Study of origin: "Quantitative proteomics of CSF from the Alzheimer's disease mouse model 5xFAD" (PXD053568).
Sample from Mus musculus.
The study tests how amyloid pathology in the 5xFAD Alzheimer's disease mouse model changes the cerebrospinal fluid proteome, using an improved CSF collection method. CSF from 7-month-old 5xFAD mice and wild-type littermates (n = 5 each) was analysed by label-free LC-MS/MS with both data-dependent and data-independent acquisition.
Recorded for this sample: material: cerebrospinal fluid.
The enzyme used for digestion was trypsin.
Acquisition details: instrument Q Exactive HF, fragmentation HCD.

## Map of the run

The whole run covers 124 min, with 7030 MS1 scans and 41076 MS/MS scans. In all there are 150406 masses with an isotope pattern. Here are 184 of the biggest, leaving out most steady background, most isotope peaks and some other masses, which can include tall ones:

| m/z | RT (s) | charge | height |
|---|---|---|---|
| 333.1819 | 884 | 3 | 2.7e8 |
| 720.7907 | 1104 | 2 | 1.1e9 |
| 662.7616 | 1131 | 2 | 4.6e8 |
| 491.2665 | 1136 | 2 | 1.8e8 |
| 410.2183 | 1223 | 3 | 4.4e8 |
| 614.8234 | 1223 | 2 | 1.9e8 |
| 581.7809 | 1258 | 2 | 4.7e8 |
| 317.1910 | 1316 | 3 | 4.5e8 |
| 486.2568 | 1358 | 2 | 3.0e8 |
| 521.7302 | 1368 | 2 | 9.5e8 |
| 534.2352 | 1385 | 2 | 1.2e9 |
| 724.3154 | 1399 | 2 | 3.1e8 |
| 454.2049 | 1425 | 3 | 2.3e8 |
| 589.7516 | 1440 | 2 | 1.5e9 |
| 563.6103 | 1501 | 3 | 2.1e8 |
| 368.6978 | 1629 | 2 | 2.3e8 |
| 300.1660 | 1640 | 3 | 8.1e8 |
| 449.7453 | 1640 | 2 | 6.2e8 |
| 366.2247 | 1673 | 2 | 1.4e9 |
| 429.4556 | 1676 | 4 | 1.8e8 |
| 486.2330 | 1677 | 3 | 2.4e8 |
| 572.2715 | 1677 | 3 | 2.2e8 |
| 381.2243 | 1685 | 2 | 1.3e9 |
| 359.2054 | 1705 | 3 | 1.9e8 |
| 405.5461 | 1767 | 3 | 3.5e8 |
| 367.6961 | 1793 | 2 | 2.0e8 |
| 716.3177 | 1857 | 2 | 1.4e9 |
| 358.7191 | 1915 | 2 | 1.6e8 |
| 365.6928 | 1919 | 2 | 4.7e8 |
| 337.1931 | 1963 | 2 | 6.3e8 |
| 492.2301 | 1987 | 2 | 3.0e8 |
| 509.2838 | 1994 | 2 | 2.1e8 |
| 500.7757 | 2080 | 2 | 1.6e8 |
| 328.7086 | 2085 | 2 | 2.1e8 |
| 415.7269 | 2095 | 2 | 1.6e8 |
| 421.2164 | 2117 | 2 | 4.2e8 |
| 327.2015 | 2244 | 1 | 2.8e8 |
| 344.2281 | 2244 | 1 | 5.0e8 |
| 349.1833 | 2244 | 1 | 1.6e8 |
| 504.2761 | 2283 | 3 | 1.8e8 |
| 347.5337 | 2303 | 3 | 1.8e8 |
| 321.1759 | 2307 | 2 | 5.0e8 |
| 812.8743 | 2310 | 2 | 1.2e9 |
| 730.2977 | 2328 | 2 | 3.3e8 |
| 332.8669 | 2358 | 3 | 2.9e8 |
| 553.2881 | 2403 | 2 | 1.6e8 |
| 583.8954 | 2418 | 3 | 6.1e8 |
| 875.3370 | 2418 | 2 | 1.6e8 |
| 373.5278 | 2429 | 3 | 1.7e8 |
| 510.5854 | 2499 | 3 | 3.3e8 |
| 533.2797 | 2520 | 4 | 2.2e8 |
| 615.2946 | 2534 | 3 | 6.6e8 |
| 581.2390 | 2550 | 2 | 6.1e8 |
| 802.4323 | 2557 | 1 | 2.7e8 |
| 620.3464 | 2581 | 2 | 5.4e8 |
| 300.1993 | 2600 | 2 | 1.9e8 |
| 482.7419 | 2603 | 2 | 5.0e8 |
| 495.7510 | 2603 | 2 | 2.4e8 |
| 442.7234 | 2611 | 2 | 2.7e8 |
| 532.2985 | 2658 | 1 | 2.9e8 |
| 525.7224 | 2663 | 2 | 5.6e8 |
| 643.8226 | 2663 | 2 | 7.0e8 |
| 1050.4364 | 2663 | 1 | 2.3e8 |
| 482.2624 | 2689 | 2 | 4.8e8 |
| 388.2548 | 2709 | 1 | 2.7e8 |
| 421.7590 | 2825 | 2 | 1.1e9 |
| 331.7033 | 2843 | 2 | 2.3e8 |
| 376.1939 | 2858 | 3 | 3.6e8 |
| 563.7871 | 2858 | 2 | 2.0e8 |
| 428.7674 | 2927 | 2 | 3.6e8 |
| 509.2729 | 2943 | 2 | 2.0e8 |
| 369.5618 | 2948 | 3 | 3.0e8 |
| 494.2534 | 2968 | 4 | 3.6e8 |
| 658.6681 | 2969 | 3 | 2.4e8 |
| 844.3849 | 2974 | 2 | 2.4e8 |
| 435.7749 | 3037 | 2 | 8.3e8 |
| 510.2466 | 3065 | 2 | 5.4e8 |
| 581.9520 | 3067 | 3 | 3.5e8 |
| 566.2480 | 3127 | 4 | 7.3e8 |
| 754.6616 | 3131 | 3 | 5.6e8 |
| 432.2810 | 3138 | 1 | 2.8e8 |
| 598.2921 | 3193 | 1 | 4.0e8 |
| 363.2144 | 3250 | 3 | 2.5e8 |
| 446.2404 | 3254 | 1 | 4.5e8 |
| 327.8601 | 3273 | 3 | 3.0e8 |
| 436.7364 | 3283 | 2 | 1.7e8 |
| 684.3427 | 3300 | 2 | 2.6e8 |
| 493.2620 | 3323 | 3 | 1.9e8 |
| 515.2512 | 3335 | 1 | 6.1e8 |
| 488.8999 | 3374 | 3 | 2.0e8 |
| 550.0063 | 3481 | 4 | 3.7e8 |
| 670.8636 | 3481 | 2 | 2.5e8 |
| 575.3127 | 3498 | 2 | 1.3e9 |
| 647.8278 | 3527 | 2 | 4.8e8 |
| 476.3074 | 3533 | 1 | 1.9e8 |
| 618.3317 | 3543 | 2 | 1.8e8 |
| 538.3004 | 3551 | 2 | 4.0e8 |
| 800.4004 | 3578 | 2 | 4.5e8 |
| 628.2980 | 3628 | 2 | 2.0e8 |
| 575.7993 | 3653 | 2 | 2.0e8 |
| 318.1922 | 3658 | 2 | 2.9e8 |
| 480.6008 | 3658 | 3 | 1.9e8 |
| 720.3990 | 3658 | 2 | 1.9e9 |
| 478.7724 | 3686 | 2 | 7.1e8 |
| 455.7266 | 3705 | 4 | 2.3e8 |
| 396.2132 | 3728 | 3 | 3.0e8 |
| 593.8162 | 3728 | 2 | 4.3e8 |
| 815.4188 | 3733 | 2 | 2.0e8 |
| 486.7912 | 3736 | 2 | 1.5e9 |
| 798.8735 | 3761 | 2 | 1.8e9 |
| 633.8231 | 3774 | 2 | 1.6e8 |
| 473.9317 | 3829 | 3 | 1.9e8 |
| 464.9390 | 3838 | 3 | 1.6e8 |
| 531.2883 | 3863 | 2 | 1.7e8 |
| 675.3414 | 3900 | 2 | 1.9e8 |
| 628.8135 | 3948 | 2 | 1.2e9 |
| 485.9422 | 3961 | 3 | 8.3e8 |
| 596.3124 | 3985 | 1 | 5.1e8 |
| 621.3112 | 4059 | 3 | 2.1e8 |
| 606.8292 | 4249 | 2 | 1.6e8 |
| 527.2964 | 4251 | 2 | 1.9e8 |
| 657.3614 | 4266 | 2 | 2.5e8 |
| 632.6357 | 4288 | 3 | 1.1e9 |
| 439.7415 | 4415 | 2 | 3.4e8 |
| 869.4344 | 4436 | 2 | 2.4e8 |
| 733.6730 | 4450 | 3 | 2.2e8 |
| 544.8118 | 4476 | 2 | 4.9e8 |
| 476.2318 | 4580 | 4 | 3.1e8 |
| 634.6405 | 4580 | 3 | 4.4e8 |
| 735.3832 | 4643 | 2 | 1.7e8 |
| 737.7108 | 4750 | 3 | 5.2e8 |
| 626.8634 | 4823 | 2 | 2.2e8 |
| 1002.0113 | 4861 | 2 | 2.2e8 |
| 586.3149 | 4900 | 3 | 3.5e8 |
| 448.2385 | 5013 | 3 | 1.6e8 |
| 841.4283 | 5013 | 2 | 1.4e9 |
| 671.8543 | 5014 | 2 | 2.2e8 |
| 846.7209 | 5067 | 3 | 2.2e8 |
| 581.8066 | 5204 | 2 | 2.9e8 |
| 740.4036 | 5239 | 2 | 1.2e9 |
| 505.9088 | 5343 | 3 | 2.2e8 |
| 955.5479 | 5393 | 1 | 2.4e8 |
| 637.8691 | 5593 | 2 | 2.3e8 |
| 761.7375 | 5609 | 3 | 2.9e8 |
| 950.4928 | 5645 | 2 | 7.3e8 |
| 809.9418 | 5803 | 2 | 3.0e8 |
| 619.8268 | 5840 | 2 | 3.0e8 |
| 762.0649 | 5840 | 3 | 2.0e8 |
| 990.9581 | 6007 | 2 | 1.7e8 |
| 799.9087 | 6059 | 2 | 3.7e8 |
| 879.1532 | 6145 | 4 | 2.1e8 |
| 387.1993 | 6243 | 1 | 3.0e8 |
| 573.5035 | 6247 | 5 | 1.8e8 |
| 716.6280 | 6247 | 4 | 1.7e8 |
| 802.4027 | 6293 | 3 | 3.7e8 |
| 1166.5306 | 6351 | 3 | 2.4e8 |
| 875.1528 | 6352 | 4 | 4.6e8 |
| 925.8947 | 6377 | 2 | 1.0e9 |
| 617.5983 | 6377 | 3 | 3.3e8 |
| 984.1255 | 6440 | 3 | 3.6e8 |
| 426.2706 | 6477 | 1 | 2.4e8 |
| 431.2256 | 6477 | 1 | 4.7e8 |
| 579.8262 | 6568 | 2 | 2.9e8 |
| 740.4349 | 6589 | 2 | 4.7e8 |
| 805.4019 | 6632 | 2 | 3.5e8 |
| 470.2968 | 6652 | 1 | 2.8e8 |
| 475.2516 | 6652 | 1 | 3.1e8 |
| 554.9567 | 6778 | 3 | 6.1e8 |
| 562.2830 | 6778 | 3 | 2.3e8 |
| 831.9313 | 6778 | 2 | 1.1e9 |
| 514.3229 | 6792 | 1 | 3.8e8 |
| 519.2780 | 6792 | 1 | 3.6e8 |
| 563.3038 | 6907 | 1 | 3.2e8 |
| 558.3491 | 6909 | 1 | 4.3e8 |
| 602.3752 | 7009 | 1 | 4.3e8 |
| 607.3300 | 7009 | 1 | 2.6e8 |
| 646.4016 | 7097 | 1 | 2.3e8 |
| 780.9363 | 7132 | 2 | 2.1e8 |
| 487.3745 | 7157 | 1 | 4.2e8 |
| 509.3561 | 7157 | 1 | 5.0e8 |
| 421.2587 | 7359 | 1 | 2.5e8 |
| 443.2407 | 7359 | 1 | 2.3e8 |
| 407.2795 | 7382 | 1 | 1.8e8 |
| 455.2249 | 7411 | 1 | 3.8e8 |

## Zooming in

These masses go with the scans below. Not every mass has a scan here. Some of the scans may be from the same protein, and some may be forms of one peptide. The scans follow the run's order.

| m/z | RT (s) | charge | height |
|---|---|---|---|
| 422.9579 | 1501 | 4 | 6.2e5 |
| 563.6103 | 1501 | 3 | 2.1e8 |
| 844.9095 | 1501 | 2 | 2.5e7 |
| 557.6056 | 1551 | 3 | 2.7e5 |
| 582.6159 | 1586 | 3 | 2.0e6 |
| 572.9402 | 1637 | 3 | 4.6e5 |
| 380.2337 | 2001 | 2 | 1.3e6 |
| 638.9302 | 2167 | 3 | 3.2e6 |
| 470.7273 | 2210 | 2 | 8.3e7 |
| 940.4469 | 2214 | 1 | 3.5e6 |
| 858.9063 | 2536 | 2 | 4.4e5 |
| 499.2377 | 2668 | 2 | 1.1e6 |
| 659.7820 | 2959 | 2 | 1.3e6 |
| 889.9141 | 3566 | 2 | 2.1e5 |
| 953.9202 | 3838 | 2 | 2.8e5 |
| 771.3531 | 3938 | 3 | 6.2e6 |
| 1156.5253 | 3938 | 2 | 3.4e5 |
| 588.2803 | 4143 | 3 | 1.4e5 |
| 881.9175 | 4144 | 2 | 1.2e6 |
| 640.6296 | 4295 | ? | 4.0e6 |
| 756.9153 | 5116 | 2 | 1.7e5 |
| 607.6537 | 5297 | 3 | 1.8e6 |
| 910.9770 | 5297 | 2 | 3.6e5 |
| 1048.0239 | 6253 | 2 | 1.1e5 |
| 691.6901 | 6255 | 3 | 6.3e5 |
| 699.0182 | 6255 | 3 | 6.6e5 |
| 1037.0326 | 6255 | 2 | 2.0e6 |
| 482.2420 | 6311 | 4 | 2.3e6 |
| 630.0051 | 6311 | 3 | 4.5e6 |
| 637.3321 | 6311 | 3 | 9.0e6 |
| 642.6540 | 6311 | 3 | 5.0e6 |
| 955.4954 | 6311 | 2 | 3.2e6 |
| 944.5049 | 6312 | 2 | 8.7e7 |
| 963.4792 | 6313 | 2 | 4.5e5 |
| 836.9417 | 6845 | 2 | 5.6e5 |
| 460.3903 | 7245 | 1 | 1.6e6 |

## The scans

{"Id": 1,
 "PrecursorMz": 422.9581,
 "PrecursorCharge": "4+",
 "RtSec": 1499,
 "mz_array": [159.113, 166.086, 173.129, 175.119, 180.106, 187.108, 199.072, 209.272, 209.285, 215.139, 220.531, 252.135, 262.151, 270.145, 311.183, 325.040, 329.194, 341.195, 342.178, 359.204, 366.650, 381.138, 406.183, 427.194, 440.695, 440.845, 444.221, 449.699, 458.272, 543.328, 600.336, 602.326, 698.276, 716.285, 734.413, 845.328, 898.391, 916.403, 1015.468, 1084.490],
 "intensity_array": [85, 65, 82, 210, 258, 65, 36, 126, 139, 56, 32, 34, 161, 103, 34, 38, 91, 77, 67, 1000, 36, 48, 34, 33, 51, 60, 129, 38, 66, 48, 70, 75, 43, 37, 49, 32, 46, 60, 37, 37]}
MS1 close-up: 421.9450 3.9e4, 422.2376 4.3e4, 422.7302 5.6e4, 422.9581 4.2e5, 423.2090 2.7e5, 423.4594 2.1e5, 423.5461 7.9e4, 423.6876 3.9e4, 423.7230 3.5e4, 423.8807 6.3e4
Explained peaks: y1 +R 175.12; y2 +S 262.15; y3 +P 359.20; y3++ 180.11; y4 +V 458.27; b2 +VS 187.11; b10 1015.47; y3-H2O 341.20; y3-NH3 342.18; b3-H2O 270.15; b11-H2O 1084.49; a2 159.11; int(TTHS) 427.19
Potential peptides:
* VSTVTTHSSDSEVPSR - 90%

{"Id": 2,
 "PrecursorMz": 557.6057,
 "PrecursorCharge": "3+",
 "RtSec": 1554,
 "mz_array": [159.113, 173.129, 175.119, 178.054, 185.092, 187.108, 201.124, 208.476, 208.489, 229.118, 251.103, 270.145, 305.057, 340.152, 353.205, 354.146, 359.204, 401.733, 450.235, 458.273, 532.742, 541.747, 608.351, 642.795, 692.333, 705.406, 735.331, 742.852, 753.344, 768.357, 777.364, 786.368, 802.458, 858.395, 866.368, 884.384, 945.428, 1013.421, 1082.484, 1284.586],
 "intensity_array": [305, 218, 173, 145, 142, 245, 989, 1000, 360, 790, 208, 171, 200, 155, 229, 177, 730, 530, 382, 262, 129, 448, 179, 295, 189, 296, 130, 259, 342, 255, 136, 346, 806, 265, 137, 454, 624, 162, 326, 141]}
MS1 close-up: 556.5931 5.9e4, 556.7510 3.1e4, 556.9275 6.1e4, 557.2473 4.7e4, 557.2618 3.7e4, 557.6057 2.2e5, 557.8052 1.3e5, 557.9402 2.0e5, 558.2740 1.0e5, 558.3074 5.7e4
Explained peaks: y1 +R 175.12; y3 +PS 359.20; y4 +V 458.27; y8 858.40; y9 +S 945.43; y10 +H 1082.48; y10++ 541.75; y12 +TT 1284.59; y12++ 642.80; y13++ +V 692.33; y14++ +T 742.85; y15++ +S 786.37; b2 +VS 187.11; y10-H2O++ 532.74; y15-H2O++ 777.36; b3-H2O 270.15; a2 159.11; int(TV-CO) 173.13; int(PS) 185.09; int(TV) 201.12; int(EV) 229.12
Potential peptides:
* VSTVTTHSSD[Dehydrated]SEVPSR - 40%
* VSTVTTHSSDS[Dehydrated]EVPSR - 20%
* VSTVTTHSSDSE[Dehydrated]VPSR - 15%
* VSTVTTHSS[Dehydrated]DSEVPSR - 10%
Localization is not certain.

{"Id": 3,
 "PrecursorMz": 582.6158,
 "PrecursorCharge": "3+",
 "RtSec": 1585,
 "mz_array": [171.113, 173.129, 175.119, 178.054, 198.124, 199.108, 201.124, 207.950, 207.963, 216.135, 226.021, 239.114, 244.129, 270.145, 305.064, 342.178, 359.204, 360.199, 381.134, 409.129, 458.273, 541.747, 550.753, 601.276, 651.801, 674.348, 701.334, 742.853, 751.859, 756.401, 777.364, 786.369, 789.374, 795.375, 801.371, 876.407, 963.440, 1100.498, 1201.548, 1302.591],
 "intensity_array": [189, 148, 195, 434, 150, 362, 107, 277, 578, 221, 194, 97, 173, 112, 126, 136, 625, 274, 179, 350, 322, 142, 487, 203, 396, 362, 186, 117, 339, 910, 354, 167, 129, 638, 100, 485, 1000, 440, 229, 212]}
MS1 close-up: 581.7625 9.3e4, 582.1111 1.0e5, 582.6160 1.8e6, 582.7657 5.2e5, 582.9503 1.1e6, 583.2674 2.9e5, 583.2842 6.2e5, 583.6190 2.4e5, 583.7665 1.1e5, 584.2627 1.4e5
Relative to scan 1, the neutral mass is about 57.02 Da heavier. Recurring here: scan 1's y1, y3 and y4. Shifted by that mass: scan 1's b2 to 244.13.
Explained peaks: y1 +R 175.12; y3 +PS 359.20; y4 +V 458.27; y6 +SE 674.35; y7 +D 789.37; y8 +S 876.41; y9 +S 963.44; y10 +H 1100.50; y10++ 550.75; y11 +T 1201.55; y11++ 601.28; y12 +T 1302.59; y12++ 651.80; y13++ +V 701.33; y14++ +T 751.86; y15++ +S 795.38; b2 +[Carbamidomethyl]-VS 244.13; b14++ 742.85; b15++ +S 786.37; y3-NH3 342.18; y10-H2O++ 541.75; b15-H2O++ 777.36; a2 216.14; int(TV-CO) 173.13; int(TV) 201.12; int(TH) 239.11
Potential peptides:
* [Carbamidomethyl]-VSTVTTHSSDSEVPSR - 75%

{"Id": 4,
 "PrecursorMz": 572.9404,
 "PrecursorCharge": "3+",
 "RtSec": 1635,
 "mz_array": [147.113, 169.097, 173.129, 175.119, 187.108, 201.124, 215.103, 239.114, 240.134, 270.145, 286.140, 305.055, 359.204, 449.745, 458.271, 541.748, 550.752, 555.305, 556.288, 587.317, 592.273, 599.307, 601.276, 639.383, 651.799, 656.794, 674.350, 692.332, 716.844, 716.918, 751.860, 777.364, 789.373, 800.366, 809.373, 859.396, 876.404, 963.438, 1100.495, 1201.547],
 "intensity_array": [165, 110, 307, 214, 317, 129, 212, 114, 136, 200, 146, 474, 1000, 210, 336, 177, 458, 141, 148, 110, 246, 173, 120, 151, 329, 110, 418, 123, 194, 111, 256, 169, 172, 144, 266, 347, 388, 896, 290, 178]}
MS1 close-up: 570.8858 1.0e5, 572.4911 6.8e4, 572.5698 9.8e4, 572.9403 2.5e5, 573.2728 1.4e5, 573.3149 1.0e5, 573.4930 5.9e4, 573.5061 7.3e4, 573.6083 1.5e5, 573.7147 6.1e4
Relative to scan 1, this peptide measures about 28.00 Da heavier. Recurring here: scan 1's y1, y3 and y4. Shifted by that mass: that scan's b2 to 215.10.
Explained peaks: y1 +R 175.12; y3 +PS 359.20; y4 +V 458.27; y5 +E 587.32; y6 +S 674.35; y7 +D 789.37; y8 +S 876.40; y9 +S 963.44; y10 +H 1100.50; y10++ 550.75; y11 +T 1201.55; y11++ 601.28; y12++ +T 651.80; y14++ +TV 751.86; y15++ +S[Formyl] 809.37; b2 +VS[Formyl] 215.10; y10-H2O++ 541.75; y11-H2O++ 592.27; y13-H2O++ 692.33; y15-H2O++ 800.37; b6-H2O 599.31; a2 187.11; int(TV-CO) 173.13; int(TV) 201.12; int(TH) 239.11
Potential peptides:
* VS[Formyl]TVTTHSSDSEVPSR - 60%
* [Formyl]-VSTVTTHSSDSEVPSR - 10%
* VST[Formyl]VTTHSSDSEVPSR - 10%
Localization is not certain.

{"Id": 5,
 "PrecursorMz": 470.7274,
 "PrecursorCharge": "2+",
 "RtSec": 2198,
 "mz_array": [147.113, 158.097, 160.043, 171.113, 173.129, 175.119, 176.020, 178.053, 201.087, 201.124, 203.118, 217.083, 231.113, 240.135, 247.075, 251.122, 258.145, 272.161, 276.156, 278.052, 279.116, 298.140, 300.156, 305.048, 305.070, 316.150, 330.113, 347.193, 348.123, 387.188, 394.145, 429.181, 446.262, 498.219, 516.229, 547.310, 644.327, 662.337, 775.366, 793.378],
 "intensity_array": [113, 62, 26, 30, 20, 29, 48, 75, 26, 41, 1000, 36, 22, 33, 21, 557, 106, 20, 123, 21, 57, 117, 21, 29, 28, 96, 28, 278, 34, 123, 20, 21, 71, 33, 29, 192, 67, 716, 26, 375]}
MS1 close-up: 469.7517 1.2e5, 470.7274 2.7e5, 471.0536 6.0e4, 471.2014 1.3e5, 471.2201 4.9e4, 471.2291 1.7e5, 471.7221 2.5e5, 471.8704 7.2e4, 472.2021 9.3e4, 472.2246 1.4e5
Explained peaks: y1 +K 147.11; y2 +E 276.16; y3 +A 347.19; y4 +V 446.26; y5 +T 547.31; y6 +D 662.34; y7 +M 793.38; b2 +FM 279.12; b3 +D 394.15; y2-H2O 258.15; y6-H2O 644.33; y7-H2O 775.37; a2 251.12; int(VA) 171.11; int(TV-CO) 173.13; int(AE) 201.09; int(TV) 201.12; int(DT) 217.08; int(MD) 247.08; int(TVA) 272.16; int(DTV-H2O) 298.14; int(VAE) 300.16; int(DTV) 316.15; int(MDT-H2O) 330.11; int(MDT) 348.12; int(DTVA) 387.19
Potential peptides:
* FMDTVAEK - 99%

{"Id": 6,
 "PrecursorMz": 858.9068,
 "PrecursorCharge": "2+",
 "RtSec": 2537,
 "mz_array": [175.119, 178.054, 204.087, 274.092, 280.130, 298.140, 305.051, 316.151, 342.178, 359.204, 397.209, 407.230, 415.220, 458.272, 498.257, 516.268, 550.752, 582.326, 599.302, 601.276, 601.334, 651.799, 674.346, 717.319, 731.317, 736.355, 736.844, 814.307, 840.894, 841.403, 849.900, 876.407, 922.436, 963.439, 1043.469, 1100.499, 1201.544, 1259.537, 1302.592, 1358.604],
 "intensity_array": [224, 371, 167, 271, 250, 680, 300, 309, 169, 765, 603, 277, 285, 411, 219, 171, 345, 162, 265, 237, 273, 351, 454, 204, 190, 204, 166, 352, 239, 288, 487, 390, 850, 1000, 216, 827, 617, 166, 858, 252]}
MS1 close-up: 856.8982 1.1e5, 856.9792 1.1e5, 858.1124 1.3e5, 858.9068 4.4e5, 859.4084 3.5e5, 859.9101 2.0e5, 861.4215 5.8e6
Compared with scan 1, the neutral mass is about 28.00 Da heavier. The peaks in common include scan 1's y1, y3 and y4. Shifted by that mass: scan 1's b10 to 1043.47.
Explained peaks: y1 +R 175.12; y3 +PS 359.20; y4 +V 458.27; y6 +SE 674.35; y8 +SD 876.41; y9 +S 963.44; y10 +H 1100.50; y10++ 550.75; y11 +T 1201.54; y11++ 601.28; y12 +T 1302.59; y12++ 651.80; b3 +[Formyl]-VST 316.15; b4 +V 415.22; b5 +T 516.27; b8 +THS 841.40; b10 +SD 1043.47; b12 +SE 1259.54; b13 +V 1358.60; y3-NH3 342.18; b3-H2O 298.14; b4-H2O 397.21; b5-H2O 498.26; b6-H2O 599.30; p-H2O++ 849.90
Potential peptides:
* [Formyl]-VSTVTTHSSDSEVPSR - 70%
* VS[Formyl]TVTTHSSDSEVPSR - 15%
* VST[Formyl]VTTHSSDSEVPSR - 5%
Localization is not certain.

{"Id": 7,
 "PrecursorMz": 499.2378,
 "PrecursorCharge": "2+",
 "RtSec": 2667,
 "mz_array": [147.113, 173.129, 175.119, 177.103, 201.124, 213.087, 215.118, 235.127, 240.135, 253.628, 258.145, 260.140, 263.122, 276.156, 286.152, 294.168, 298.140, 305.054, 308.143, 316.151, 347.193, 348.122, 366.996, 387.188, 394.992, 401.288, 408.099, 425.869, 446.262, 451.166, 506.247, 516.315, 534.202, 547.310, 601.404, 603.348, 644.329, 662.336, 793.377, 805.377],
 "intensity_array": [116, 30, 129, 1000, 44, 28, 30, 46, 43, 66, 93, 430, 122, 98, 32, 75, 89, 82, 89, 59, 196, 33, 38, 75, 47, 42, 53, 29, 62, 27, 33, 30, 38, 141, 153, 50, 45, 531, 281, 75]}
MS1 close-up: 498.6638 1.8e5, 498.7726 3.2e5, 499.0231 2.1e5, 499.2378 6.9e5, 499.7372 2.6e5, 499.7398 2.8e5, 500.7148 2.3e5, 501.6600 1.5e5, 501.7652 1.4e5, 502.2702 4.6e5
Against scan 5, this peptide measures about 57.02 Da heavier. Shared peaks include scan 5's y1, y2, y3, y4, y5, y6 and y7. Moved by the same mass: scan 5's b3 to 451.17.
Explained peaks: y1 +K 147.11; y2 +E 276.16; y3 +A 347.19; y4 +V 446.26; y5 +T 547.31; y6 +D 662.34; y7 +M 793.38; b3 +[Carbamidomethyl]-FMD 451.17; y2-H2O 258.15; y4-NH3++ 215.12; y6-H2O 644.33; b4-H2O 534.20; a1 177.10; a2 308.14; int(TV-CO) 173.13; int(TV) 201.12; int(DTV-H2O) 298.14; int(DTV) 316.15; int(MDT) 348.12; int(DTVA) 387.19
Potential peptides:
* [Carbamidomethyl]-FMDTVAEK - 85%

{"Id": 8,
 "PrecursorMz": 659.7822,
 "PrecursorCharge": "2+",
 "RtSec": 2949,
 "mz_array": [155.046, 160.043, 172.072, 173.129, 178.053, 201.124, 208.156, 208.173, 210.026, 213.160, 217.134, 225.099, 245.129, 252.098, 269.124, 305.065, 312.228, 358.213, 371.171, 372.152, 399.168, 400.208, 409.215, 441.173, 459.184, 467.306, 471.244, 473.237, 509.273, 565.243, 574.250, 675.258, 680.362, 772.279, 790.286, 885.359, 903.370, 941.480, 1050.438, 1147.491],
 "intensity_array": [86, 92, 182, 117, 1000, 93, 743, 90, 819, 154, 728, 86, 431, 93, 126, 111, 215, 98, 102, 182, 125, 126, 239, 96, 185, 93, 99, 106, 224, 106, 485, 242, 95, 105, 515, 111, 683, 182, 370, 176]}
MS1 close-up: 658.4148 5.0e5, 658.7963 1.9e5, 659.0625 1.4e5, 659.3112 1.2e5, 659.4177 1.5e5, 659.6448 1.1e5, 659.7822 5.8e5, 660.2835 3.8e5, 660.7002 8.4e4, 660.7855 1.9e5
Explained peaks: y3 +HSE 372.15; y4 +S 459.18; y6 +SE 675.26; y7 +D 790.29; y8 +L 903.37; y9 +F 1050.44; y10 +P 1147.49; y10++ 574.25; b2 +GN 172.07; b3 +P 269.12; y4-H2O 441.17; y7-H2O 772.28; y8-H2O 885.36; y10-H2O++ 565.24; b2-NH3 155.05; b3-NH3 252.10; b4-NH3 399.17; int(PFL) 358.21; int(PFLD) 473.24
Potential peptides:
* GNPFLDSESHSE - 99%

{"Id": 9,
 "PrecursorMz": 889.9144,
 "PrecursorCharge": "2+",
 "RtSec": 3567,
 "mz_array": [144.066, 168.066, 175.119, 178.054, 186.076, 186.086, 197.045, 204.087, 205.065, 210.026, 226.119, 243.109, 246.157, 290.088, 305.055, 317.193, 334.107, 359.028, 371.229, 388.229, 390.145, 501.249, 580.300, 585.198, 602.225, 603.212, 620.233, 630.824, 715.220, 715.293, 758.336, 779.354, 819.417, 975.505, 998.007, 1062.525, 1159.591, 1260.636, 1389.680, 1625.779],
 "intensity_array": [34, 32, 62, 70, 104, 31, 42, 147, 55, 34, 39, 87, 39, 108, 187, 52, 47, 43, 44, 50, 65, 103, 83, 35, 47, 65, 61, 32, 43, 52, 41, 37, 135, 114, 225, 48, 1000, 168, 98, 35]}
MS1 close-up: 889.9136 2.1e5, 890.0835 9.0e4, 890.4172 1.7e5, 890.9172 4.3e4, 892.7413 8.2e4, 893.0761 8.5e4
Explained peaks: y1 +R 175.12; y2 +A 246.16; y3 +A 317.19; y4 +A 388.23; y8 819.42; y10 +GV 975.51; y12 +PS 1159.59; y12++ 580.30; y13 +T 1260.64; y13++ 630.82; y14 +E 1389.68; b2 +NA 186.09; b3 +G 243.11; b4 +M[Oxidation] 390.15; b6 +ET 620.23; b6-H2O 602.23; b6-NH3 603.21; int(GM[Oxidation]) 205.07; int(GM[Oxidation]E) 334.11
Potential peptides:
* NAGM[Oxidation]ETPSGVC[Carbamidomethyl]SALAAAR - 99%

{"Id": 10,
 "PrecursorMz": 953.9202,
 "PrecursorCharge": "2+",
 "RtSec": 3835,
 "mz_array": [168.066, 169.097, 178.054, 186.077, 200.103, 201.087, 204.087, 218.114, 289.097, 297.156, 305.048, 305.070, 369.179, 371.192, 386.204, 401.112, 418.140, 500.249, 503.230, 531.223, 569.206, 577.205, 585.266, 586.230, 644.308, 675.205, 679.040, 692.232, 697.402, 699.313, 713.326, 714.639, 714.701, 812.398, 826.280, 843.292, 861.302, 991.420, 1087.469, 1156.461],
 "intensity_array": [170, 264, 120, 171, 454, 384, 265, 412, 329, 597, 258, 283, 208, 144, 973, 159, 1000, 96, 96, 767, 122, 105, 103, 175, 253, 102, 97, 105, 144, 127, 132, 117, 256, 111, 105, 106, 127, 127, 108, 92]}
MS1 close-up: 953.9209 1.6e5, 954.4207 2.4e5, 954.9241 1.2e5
Explained peaks: y2 +QA 218.11; y4 +PA 386.20; y5 +N 500.25; b2 +C[Carbamidomethyl]Q 289.10; b3 +E 418.14; b4 +I 531.22; b5 +L 644.31; y2-H2O 200.10; y2-NH3 201.09; y4-NH3 369.18; b3-NH3 401.11; b6-H2O 713.33; b7-H2O 812.40; a4 503.23; int(PA) 169.10; int(PAQ) 297.16; int(QEI) 371.19
Potential peptides:
* C[Carbamidomethyl]QEILSVDC[Carbamidomethyl]STNNPAQA - 90%

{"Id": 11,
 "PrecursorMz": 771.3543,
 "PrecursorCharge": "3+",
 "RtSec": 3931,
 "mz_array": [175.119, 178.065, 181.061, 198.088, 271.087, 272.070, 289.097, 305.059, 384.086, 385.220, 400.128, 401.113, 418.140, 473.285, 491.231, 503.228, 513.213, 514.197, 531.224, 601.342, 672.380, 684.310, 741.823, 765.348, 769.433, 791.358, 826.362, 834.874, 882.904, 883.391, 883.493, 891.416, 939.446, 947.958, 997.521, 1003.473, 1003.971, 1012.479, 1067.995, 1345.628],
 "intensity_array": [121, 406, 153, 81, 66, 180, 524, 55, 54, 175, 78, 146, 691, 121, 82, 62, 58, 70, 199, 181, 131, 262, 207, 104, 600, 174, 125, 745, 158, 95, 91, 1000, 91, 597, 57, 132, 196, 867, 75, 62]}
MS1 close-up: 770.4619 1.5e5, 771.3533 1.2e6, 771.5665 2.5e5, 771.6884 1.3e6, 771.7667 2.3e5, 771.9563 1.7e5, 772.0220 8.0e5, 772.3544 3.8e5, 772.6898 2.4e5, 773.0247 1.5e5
Relative to scan 10, the neutral mass is about 405.22 Da heavier. Shared peaks include scan 10's b2, b3 and b4.
Explained peaks: y1 +R 175.12; y4 +ANL 473.29; y5 +Q 601.34; y6 +A 672.38; y7 +P 769.43; y7++ 385.22; y9 +NN 997.52; y12 +C[Carbamidomethyl]ST 1345.63; y13++ +D[Cation:Na] 741.82; y14++ +V 791.36; y15++ +S 834.87; y16++ +L 891.42; y17++ +I 947.96; y18++ +E 1012.48; b2 +C[Carbamidomethyl]Q 289.10; b3 +E 418.14; b4 +I 531.22; y15-NH3++ 826.36; y16-NH3++ 882.90; y17-NH3++ 939.45; y18-H2O++ 1003.47; y18-NH3++ 1003.97; y19-NH3++ 1068.00; b2-H2O 271.09; b2-NH3 272.07; b3-H2O 400.13; b3-NH3 401.11; b4-H2O 513.21; b4-NH3 514.20; a4 503.23; p-H2O+++ 765.35
Potential peptides:
* C[Carbamidomethyl]QEILSVDC[Carbamidomethyl]STNNPAQANLR with a sodium ion in place of a proton (+21.982 Da) (unlocalised) - 90%

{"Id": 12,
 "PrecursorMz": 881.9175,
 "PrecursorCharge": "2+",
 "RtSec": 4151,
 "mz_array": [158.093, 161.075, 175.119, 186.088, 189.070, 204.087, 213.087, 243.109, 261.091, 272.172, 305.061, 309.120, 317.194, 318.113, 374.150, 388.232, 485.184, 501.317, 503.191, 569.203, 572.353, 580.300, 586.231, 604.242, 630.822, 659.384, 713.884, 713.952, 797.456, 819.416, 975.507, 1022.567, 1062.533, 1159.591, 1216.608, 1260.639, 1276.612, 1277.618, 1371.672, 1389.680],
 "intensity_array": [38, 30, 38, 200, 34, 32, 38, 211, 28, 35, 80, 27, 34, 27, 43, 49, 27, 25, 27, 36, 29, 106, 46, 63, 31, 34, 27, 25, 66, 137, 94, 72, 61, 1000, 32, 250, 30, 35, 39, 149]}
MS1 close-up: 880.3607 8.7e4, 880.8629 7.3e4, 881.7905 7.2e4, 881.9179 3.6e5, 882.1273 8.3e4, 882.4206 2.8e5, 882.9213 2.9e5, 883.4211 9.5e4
Relative to scan 9, this peptide measures about 15.99 Da lighter. Shared peaks include scan 9's y4, y8, y10, y12, y12++, y13, y13++ and y14. Shifted by that mass: scan 9's b4 to 374.15, b6 to 604.24.
Explained peaks: y1 +R 175.12; y3 +AA 317.19; y4 +A 388.23; y5 +L 501.32; y6 +A 572.35; y7 +S 659.38; y8 +C[Carbamidomethyl] 819.42; y10 +GV 975.51; y11 +S 1062.53; y12 +P 1159.59; y12++ 580.30; y13 +T 1260.64; y13++ 630.82; y14 +E 1389.68; b2 +NA 186.09; b3 +G 243.11; b4 +M 374.15; b5 +E 503.19; b6 +T 604.24; y14-H2O 1371.67; b5-H2O 485.18; b6-H2O 586.23; a2 158.09; int(GM-CO) 161.08; int(GM) 189.07; int(ME) 261.09; int(GME) 318.11
Potential peptides:
* NAGMETPSGVC[Carbamidomethyl]SALAAAR - 99%

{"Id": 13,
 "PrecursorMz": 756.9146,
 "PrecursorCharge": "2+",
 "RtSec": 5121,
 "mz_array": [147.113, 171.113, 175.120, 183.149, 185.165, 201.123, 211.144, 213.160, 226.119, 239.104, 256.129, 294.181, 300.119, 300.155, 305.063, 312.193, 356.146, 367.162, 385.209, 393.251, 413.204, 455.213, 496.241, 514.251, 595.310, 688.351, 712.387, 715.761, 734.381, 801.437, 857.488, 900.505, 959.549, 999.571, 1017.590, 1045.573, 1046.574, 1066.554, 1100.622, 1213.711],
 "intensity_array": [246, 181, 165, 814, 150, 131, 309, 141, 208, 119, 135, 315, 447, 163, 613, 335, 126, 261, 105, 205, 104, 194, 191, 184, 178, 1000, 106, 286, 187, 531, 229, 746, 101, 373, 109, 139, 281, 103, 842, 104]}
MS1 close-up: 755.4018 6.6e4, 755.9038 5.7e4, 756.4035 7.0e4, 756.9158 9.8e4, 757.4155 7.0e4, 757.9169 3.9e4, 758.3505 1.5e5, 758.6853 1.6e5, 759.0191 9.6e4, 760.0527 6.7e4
Explained peaks: y1 +K 147.11; y6 688.35; y7 +L 801.44; y8 +V 900.51; y9 +V 999.57; y10 +T 1100.62; y11 +I 1213.71; b3 +SDP 300.12; b4 +I 413.20; b5 +T 514.25; b7 +VV 712.39; b5-H2O 496.24; b6-H2O 595.31; a4 385.21; int(PI-CO) 183.15; int(VL-CO) 185.17; int(TV) 201.12; int(PI) 211.14; int(VL) 213.16; int(PIT-H2O) 294.18; int(PIT) 312.19; int(PEE) 356.15; int(PEEV) 455.21
Potential peptides:
* SDPITVVLPEEVSK - 99%

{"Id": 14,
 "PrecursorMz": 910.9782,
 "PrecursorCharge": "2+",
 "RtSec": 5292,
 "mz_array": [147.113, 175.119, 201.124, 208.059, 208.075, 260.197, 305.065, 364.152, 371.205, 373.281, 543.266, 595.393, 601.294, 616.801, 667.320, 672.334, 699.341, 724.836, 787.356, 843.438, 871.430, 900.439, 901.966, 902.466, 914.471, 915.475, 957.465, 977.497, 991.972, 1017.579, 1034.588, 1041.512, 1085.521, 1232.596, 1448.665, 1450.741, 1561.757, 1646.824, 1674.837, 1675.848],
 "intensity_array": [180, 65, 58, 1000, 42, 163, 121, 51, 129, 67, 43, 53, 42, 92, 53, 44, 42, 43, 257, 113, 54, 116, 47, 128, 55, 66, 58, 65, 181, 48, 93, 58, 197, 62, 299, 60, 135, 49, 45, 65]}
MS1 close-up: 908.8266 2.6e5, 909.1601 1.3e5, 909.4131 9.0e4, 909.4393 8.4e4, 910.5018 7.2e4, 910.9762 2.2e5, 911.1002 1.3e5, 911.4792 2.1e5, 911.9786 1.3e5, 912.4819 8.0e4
Explained peaks: y1 +K 147.11; y2 +I 260.20; y3 +I 373.28; y9 1034.59; y13 1450.74; b3 +RVD 371.21; b5 +TE 601.29; b6 +A 672.33; b7 +D 787.36; b8 +L 900.44; b9 +G 957.47; b10 +Q 1085.52; b10++ 543.27; b11 +F 1232.60; b11++ 616.80; b12++ +T 667.32; b13 +D 1448.67; b13++ 724.84; b14 +I 1561.76; b15 +I 1674.84; y15-H2O 1646.82; p-H2O++ 901.97; p-NH3++ 902.47; int(FTD) 364.15; b15 M+1 1675.85
Potential peptides:
* RVDTEADLGQFTDIIK - 99%

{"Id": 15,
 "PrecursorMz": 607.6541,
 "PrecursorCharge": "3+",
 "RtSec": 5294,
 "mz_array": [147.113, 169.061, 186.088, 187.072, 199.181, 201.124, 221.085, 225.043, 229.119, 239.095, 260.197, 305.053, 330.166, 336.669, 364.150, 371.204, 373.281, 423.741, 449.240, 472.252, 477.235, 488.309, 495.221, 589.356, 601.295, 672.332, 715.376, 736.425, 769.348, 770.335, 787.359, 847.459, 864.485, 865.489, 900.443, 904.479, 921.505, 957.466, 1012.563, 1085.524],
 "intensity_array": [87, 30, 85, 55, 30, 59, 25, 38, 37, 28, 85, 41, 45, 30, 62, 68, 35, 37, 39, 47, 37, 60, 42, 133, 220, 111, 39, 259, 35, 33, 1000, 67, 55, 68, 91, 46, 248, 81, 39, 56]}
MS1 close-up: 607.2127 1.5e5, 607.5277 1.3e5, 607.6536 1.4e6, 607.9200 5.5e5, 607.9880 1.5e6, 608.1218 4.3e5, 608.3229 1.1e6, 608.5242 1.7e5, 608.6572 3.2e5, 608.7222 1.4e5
The same neutral mass as scan 14, in a different charge state and at about the same time. Shared peaks include that scan's b6, b7, b8, b9, b10, y1, y2 and y3.
Explained peaks: y1 +K 147.11; y2 +I 260.20; y3 +I 373.28; y4 +D 488.31; y5 +T 589.36; y6 +F 736.43; y7 +Q 864.49; y8 +G 921.51; b3 +RVD 371.20; b4 +T 472.25; b5 +E 601.30; b6 +A 672.33; b6++ 336.67; b7 +D 787.36; b8 +L 900.44; b9 +G 957.47; b10 +Q 1085.52; y7-NH3 847.46; y7-H2O++ 423.74; y8-NH3 904.48; b7-H2O 769.35; b7-NH3 770.34; int(GQ) 186.09; int(AD) 187.07; int(DL-CO) 201.12; int(DL) 229.12; int(TDI) 330.17; int(FTD) 364.15; int(FTDI) 477.24
Potential peptides:
* RVDTEADLGQFTDIIK - 99%

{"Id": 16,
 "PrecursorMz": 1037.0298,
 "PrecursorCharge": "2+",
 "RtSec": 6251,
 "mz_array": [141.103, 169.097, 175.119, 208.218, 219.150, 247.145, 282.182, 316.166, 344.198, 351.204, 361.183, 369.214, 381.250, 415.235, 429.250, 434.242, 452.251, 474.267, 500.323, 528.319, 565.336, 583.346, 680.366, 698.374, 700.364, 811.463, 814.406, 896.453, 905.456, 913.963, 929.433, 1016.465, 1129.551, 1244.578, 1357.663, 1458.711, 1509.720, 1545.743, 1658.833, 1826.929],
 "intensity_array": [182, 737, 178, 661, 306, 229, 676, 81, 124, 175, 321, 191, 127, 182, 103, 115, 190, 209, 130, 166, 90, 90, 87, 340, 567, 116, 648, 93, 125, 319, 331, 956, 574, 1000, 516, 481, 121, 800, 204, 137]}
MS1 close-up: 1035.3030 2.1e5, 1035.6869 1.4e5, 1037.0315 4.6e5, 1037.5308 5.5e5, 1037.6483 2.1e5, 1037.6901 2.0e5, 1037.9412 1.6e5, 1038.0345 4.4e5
Explained peaks: y1 +R 175.12; y3 +GE 361.18; y4 +L 474.27; y6 +PE 700.36; y7 +N 814.41; y8 +D 929.43; y9 +S 1016.47; y10 +L 1129.55; y11 +D 1244.58; y12 +L 1357.66; y13 +T 1458.71; y14 +S 1545.74; y15 +L 1658.83; y17 +PA 1826.93; y17++ 913.96; b2 +VF 247.15; b3 +P 344.20; b4 +A 415.24; b5 +L 528.32; y17-NH3++ 905.46; a2 219.15; a5 500.32; int(PA-CO) 141.10; int(PA) 169.10; int(PAL) 282.18; int(FPA) 316.17; int(PALS) 369.21; int(FPAL) 429.25; int(PALSTL) 583.35
Potential peptides:
* VFPALSTLDLSDNPELGER - 99%

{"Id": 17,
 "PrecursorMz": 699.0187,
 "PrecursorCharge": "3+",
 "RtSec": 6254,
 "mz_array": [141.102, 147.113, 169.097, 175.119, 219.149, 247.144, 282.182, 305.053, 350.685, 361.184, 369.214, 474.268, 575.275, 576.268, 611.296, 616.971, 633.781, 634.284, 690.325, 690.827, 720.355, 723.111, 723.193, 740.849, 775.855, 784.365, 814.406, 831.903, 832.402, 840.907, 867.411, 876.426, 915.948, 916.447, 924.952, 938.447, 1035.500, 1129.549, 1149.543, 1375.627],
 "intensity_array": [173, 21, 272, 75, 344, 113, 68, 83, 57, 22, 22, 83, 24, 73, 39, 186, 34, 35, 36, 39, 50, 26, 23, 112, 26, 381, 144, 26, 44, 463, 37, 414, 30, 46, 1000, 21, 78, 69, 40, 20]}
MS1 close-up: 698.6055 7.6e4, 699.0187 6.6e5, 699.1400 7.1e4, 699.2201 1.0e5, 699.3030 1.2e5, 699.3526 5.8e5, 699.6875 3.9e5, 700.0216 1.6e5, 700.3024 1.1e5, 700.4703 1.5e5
Compared with scan 16, the neutral mass is about 21.99 Da heavier. Shared peaks include scan 16's b2, y1, y3, y4, y7 and y10. Moved by the same mass, divided by the ion's charge: that scan's y17++ to 924.95.
Explained peaks: y1 +R 175.12; y3 +GE 361.18; y4 +L 474.27; y6++ +PE 350.69; y7 +N 814.41; y10 +LSD 1129.55; y11++ +D[Cation:Na] 633.78; y12++ +L 690.33; y13++ +T 740.85; y14++ +S 784.37; y15++ +L 840.91; y16++ +A 876.43; y17++ +P 924.95; y17+++ 616.97; b2 +VF 247.14; y14-NH3++ 775.86; y15-H2O++ 831.90; y15-NH3++ 832.40; y17-H2O++ 915.95; y17-NH3++ 916.45; a2 219.15; int(PA-CO) 141.10; int(PA) 169.10; int(PAL) 282.18; int(PALS) 369.21; y11++ M+1 634.28; y12++ M+1 690.83
Potential peptides:
* VFPALSTLDLSDNPELGER with a sodium ion in place of a proton (+21.982 Da); the site is not settled - 90%

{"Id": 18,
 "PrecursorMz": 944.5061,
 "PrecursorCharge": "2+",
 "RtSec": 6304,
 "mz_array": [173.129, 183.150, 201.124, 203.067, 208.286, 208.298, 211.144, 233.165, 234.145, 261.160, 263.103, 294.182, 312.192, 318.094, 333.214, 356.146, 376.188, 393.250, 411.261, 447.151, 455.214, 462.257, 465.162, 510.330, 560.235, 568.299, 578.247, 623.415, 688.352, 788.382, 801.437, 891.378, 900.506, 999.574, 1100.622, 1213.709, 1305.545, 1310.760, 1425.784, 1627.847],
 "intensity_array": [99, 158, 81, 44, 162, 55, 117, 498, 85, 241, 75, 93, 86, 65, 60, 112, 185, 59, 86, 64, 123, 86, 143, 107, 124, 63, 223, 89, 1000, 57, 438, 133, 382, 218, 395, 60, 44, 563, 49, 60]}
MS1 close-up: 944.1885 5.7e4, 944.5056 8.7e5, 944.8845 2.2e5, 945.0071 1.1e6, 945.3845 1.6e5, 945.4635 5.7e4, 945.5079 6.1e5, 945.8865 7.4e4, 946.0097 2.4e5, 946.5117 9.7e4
Relative to scan 13, the neutral mass is about 375.18 Da heavier. Shared peaks include scan 13's y6, y7, y8, y9, y10 and y11. Shifted by that mass: that scan's b4 to 788.38 (b7 here).
Explained peaks: y2 +SK 234.15; y3 +V 333.21; y4 +E 462.26; y6 +PE 688.35; y7 +L 801.44; y8 +V 900.51; y9 +V 999.57; y10 +T 1100.62; y11 +I 1213.71; y12 +P 1310.76; y13 +D 1425.78; y15 +DS 1627.85; b2 +LF 261.16; b3 +D 376.19; b5 +SD 578.25; b7 +PI 788.38; b5-H2O 560.24; a2 233.17; int(TV-CO) 173.13; int(PI-CO) 183.15; int(TV) 201.12; int(DS) 203.07; int(PI) 211.14; int(FD) 263.10; int(PIT-H2O) 294.18; int(PIT) 312.19; int(DSD) 318.09; int(PEE) 356.15; int(PITV) 411.26; int(PEEV) 455.21; int(FDSD) 465.16; int(PITVV) 510.33; int(PITVVL) 623.42
Potential peptides:
* LFDSDPITVVLPEEVSK - 99%

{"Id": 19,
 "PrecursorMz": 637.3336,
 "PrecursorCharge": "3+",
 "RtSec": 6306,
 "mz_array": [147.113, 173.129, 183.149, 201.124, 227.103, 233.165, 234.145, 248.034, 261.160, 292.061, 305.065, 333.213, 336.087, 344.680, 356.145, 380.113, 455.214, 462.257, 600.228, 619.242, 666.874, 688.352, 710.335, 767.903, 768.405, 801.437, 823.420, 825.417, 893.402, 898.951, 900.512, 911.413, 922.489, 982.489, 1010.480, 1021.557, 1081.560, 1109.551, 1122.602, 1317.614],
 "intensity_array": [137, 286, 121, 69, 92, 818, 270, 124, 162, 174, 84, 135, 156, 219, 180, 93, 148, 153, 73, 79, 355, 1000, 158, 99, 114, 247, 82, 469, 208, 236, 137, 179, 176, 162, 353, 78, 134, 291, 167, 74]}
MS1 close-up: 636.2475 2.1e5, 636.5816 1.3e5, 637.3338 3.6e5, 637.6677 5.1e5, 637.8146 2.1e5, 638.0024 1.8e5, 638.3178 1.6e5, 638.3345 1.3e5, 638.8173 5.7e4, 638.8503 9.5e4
Against scan 18, this peptide measures about 21.98 Da heavier. The peaks in common include scan 18's b2, y2, y3, y4, y6, y7 and y8. Shifted by that mass: that scan's b5 to 600.23.
Explained peaks: y1 +K 147.11; y2 +S 234.15; y3 +V 333.21; y4 +E 462.26; y6 +PE 688.35; y6++ 344.68; y7 +L 801.44; y8 +V 900.51; y14++ 767.90; y15++ +D 825.42; y16++ +F 898.95; b2 +LF 261.16; b5 +DSD[Cation:Na] 600.23; b8 +PIT 911.41; b9 +V 1010.48; b10 +V 1109.55; b8-H2O 893.40; a2 233.17; a9 982.49; a10 1081.56; int(TV-CO) 173.13; int(TV) 201.12; int(PE) 227.10; int(PEE) 356.15; int(PEEV) 455.21; y14++ M+1 768.41
Potential peptides:
* LFDSDPITVVLPEEVSK plus a sodium ion in place of a proton (+21.982 Da), site not determined - 90%

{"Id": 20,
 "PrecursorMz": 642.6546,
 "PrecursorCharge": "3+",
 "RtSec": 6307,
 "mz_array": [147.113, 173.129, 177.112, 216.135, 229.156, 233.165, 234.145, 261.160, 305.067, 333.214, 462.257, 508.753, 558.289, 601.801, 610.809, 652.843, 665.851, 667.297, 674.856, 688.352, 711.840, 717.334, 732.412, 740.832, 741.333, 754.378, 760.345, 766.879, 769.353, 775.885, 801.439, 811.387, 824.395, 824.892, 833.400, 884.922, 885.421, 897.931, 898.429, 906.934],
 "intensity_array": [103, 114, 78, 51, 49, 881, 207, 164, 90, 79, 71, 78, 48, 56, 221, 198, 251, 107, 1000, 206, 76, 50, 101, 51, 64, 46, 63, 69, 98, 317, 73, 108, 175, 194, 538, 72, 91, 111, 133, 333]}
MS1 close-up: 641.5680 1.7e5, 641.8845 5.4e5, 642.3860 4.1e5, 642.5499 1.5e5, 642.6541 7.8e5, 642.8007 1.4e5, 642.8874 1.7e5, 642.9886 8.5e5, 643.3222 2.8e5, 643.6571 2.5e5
Against scan 18, the neutral mass is about 37.94 Da heavier. The peaks in common include scan 18's b2, y2, y3, y4, y6 and y7.
Explained peaks: y1 +K 147.11; y2 +S 234.15; y3 +V 333.21; y4 +E 462.26; y6 +PE 688.35; y7 +L 801.44; y14++ 775.89; y15++ +D 833.40; y16++ +F 906.93; b2 +LF 261.16; y2-H2O 216.14; y14-H2O++ 766.88; y15-H2O++ 824.40; y15-NH3++ 824.89; y16-H2O++ 897.93; y16-NH3++ 898.43; a2 233.17
Potential peptides:
* LFDSDPITVVLPEEVSK with a calcium ion in place of two protons (+37.947 Da) (unlocalised) - 90%

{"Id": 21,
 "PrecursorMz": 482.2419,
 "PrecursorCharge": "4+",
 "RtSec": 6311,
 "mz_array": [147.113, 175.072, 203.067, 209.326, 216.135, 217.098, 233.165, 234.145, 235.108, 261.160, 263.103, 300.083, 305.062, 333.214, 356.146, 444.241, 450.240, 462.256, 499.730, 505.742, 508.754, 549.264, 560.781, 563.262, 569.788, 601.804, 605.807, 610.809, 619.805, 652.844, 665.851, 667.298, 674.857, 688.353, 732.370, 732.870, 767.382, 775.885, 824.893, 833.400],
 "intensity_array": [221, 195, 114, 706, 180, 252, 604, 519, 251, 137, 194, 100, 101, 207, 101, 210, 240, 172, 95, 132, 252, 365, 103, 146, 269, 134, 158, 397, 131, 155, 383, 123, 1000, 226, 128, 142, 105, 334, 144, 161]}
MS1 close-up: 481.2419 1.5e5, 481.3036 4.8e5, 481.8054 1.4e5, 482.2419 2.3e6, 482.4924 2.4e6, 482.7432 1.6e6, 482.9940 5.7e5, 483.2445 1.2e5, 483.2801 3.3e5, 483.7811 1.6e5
Same neutral mass as scan 20, in a different charge state and at about the same time. A modification may sit on another residue here, which would move the fragments between the two sites. Shared peaks include scan 20's b2, y1, y2, y3, y4, y14++ and y15++.
Explained peaks: y1 +K 147.11; y2 +S 234.15; y3 +V 333.21; y4 +E 462.26; y10++ 569.79; y12++ +PI 674.86; y13++ +D 732.37; y14++ +S 775.89; y15++ +D 833.40; b2 +LF 261.16; y2-H2O 216.14; y4-H2O 444.24; y10-H2O++ 560.78; y12-H2O++ 665.85; y15-NH3++ 824.89; a2 233.17; int(DS-CO) 175.07; int(DS) 203.07; int(FD-CO) 235.11; int(FD) 263.10; y13++ M+1 732.87
Potential peptides:
* LFDSDPITVVLPEEVSK and a calcium ion in place of two protons (+37.947 Da), position not fixed by the fragments - 90%

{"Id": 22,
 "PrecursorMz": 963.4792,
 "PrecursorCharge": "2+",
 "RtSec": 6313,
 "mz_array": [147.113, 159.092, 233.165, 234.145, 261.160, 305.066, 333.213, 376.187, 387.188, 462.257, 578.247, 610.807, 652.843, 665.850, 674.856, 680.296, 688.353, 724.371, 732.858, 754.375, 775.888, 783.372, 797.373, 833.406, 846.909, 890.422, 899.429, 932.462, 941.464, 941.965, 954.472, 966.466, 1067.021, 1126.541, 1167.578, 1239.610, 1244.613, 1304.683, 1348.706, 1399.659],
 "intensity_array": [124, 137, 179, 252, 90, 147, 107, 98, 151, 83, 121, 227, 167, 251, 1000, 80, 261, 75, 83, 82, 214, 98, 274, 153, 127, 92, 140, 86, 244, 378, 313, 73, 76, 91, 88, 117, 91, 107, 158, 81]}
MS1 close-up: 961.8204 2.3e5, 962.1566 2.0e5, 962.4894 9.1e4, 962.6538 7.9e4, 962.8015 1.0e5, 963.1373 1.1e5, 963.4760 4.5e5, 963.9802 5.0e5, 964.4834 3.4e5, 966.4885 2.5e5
Same neutral mass and time as scan 20, whose b2, y2, y3, y4, y6, y14++ and y15++ are here too. So this is probably the same peptide, though this scan can't settle it alone.
Explained peaks: none made
Potential peptides: no peptide assigned

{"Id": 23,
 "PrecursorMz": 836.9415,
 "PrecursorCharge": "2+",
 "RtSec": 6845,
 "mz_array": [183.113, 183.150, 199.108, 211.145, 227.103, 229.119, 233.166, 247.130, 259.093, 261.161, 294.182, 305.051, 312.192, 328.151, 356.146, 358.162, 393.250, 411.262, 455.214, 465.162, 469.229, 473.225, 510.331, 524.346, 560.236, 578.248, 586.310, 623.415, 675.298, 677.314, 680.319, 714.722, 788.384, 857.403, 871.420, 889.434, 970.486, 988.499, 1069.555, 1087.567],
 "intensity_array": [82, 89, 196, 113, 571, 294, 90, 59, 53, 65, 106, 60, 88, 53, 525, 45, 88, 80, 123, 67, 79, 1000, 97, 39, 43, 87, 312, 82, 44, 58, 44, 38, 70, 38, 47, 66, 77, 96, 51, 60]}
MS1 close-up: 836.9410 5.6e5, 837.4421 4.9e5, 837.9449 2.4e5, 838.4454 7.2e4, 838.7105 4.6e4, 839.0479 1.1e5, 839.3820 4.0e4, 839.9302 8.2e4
Compared with scan 18, this peptide measures about 215.13 Da lighter. The peaks in common include that scan's b2, b5 and b7. Shifted by that mass: scan 18's y4 to 247.13 (y2 here), y6 to 473.23 (y4 here), y7 to 586.31 (y5 here).
Explained peaks: y2 +EV 247.13; y4 +PE 473.23; y5 +L 586.31; b2 +LF 261.16; b5 +DSD 578.25; b6 +P 675.30; b7 +I 788.38; b8 +T 889.43; b9 +V 988.50; b10 +V 1087.57; y2-H2O 229.12; y3-H2O 358.16; y4-H2O 455.21; b5-H2O 560.24; b8-H2O 871.42; b9-H2O 970.49; b10-H2O 1069.56; a2 233.17; int(PI-CO) 183.15; int(PE-CO) 199.11; int(PI) 211.15; int(PE) 227.10; int(EE) 259.09; int(PIT-H2O) 294.18; int(PIT) 312.19; int(PEE) 356.15; int(PITV) 411.26; int(FDSD) 465.16; int(LPEE) 469.23; int(PITVV) 510.33; int(PITVVL) 623.42
Potential peptides:
* LFDSDPITVVLPEEV - 99%

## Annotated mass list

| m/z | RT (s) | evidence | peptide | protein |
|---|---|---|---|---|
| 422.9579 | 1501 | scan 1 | VSTVTTHSSDSEVPSR | Clu |
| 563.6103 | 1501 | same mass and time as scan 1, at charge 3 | VSTVTTHSSDSEVPSR | Clu |
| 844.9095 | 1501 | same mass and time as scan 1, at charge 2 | VSTVTTHSSDSEVPSR | Clu |
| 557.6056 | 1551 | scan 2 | VSTVTTHSSD[Dehydrated]SEVPSR (site uncertain) | Clu |
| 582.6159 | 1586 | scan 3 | [Carbamidomethyl]-VSTVTTHSSDSEVPSR (uncertain) | Clu, if the peptide is right |
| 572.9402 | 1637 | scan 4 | VS[Formyl]TVTTHSSDSEVPSR (uncertain) | Clu, if the peptide is right |
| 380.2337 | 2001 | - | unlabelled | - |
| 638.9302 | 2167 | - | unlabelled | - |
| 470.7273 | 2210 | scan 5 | FMDTVAEK | Clu |
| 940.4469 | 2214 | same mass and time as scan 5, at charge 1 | FMDTVAEK | Clu |
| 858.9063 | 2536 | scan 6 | [Formyl]-VSTVTTHSSDSEVPSR (site uncertain) | Clu |
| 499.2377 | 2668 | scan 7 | [Carbamidomethyl]-FMDTVAEK | Clu |
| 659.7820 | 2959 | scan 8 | GNPFLDSESHSE | Cd14 |
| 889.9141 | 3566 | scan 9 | NAGM[Oxidation]ETPSGVC[Carbamidomethyl]SALAAAR | Cd14 |
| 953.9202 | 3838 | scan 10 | C[Carbamidomethyl]QEILSVDC[Carbamidomethyl]STNNPAQA | Clu |
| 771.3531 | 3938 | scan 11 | C[Carbamidomethyl]QEILSVDC[Carbamidomethyl]STNNPAQANLR with a sodium ion in place of a proton (+21.982 Da) (unlocalised) | Clu |
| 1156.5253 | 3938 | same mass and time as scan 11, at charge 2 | C[Carbamidomethyl]QEILSVDC[Carbamidomethyl]STNNPAQANLR with a sodium ion in place of a proton (+21.982 Da); the site is not settled | Clu |
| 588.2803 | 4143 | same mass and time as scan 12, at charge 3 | NAGMETPSGVC[Carbamidomethyl]SALAAAR | Cd14 |
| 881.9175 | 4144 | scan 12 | NAGMETPSGVC[Carbamidomethyl]SALAAAR | Cd14 |
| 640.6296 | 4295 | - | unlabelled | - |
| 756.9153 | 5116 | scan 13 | SDPITVVLPEEVSK | Clu |
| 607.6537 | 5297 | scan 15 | RVDTEADLGQFTDIIK | Cd14 |
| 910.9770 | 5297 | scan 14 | RVDTEADLGQFTDIIK | Cd14 |
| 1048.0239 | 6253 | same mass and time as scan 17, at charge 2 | VFPALSTLDLSDNPELGER plus a sodium ion in place of a proton (+21.982 Da), site not determined | Cd14 |
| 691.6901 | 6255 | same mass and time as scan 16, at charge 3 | VFPALSTLDLSDNPELGER | Cd14 |
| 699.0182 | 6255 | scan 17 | VFPALSTLDLSDNPELGER + a sodium ion in place of a proton (+21.982 Da) (site open) | Cd14 |
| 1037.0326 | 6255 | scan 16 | VFPALSTLDLSDNPELGER | Cd14 |
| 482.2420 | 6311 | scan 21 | LFDSDPITVVLPEEVSK, carrying a calcium ion in place of two protons (+37.947 Da) at an undetermined site | Clu |
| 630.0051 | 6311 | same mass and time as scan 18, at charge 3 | LFDSDPITVVLPEEVSK | Clu |
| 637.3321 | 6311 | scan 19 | LFDSDPITVVLPEEVSK, carrying a sodium ion in place of a proton (+21.982 Da) at an undetermined site | Clu |
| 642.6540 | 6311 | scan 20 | LFDSDPITVVLPEEVSK, carrying a calcium ion in place of two protons (+37.947 Da) at an undetermined site | Clu |
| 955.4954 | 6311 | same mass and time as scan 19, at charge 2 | LFDSDPITVVLPEEVSK, carrying a sodium ion in place of a proton (+21.982 Da) at an undetermined site | Clu |
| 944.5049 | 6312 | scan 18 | LFDSDPITVVLPEEVSK | Clu |
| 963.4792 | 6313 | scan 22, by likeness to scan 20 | LFDSDPITVVLPEEVSK + a calcium ion in place of two protons (+37.947 Da) (site open) | Clu |
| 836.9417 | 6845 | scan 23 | LFDSDPITVVLPEEV | Clu |
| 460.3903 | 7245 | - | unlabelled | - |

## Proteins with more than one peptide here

- Scans 1, 2, 5, 6, 7, 10, 11, 13, 18, 19, 20, 21 and 23: 7 peptides of Clusterin (Clu, Q06890). These scans cover residues 304-323, 385-400, 408-424 and 429-436 of its 448 residues. Scans 3 and 4 may belong here too.
- Scans 8, 9, 12, 14, 15, 16 and 17: 4 peptides of Monocyte differentiation antigen CD14 (Cd14, P10810). These scans cover residues 68-83, 188-206, 227-244 and 322-333 of its 366 residues.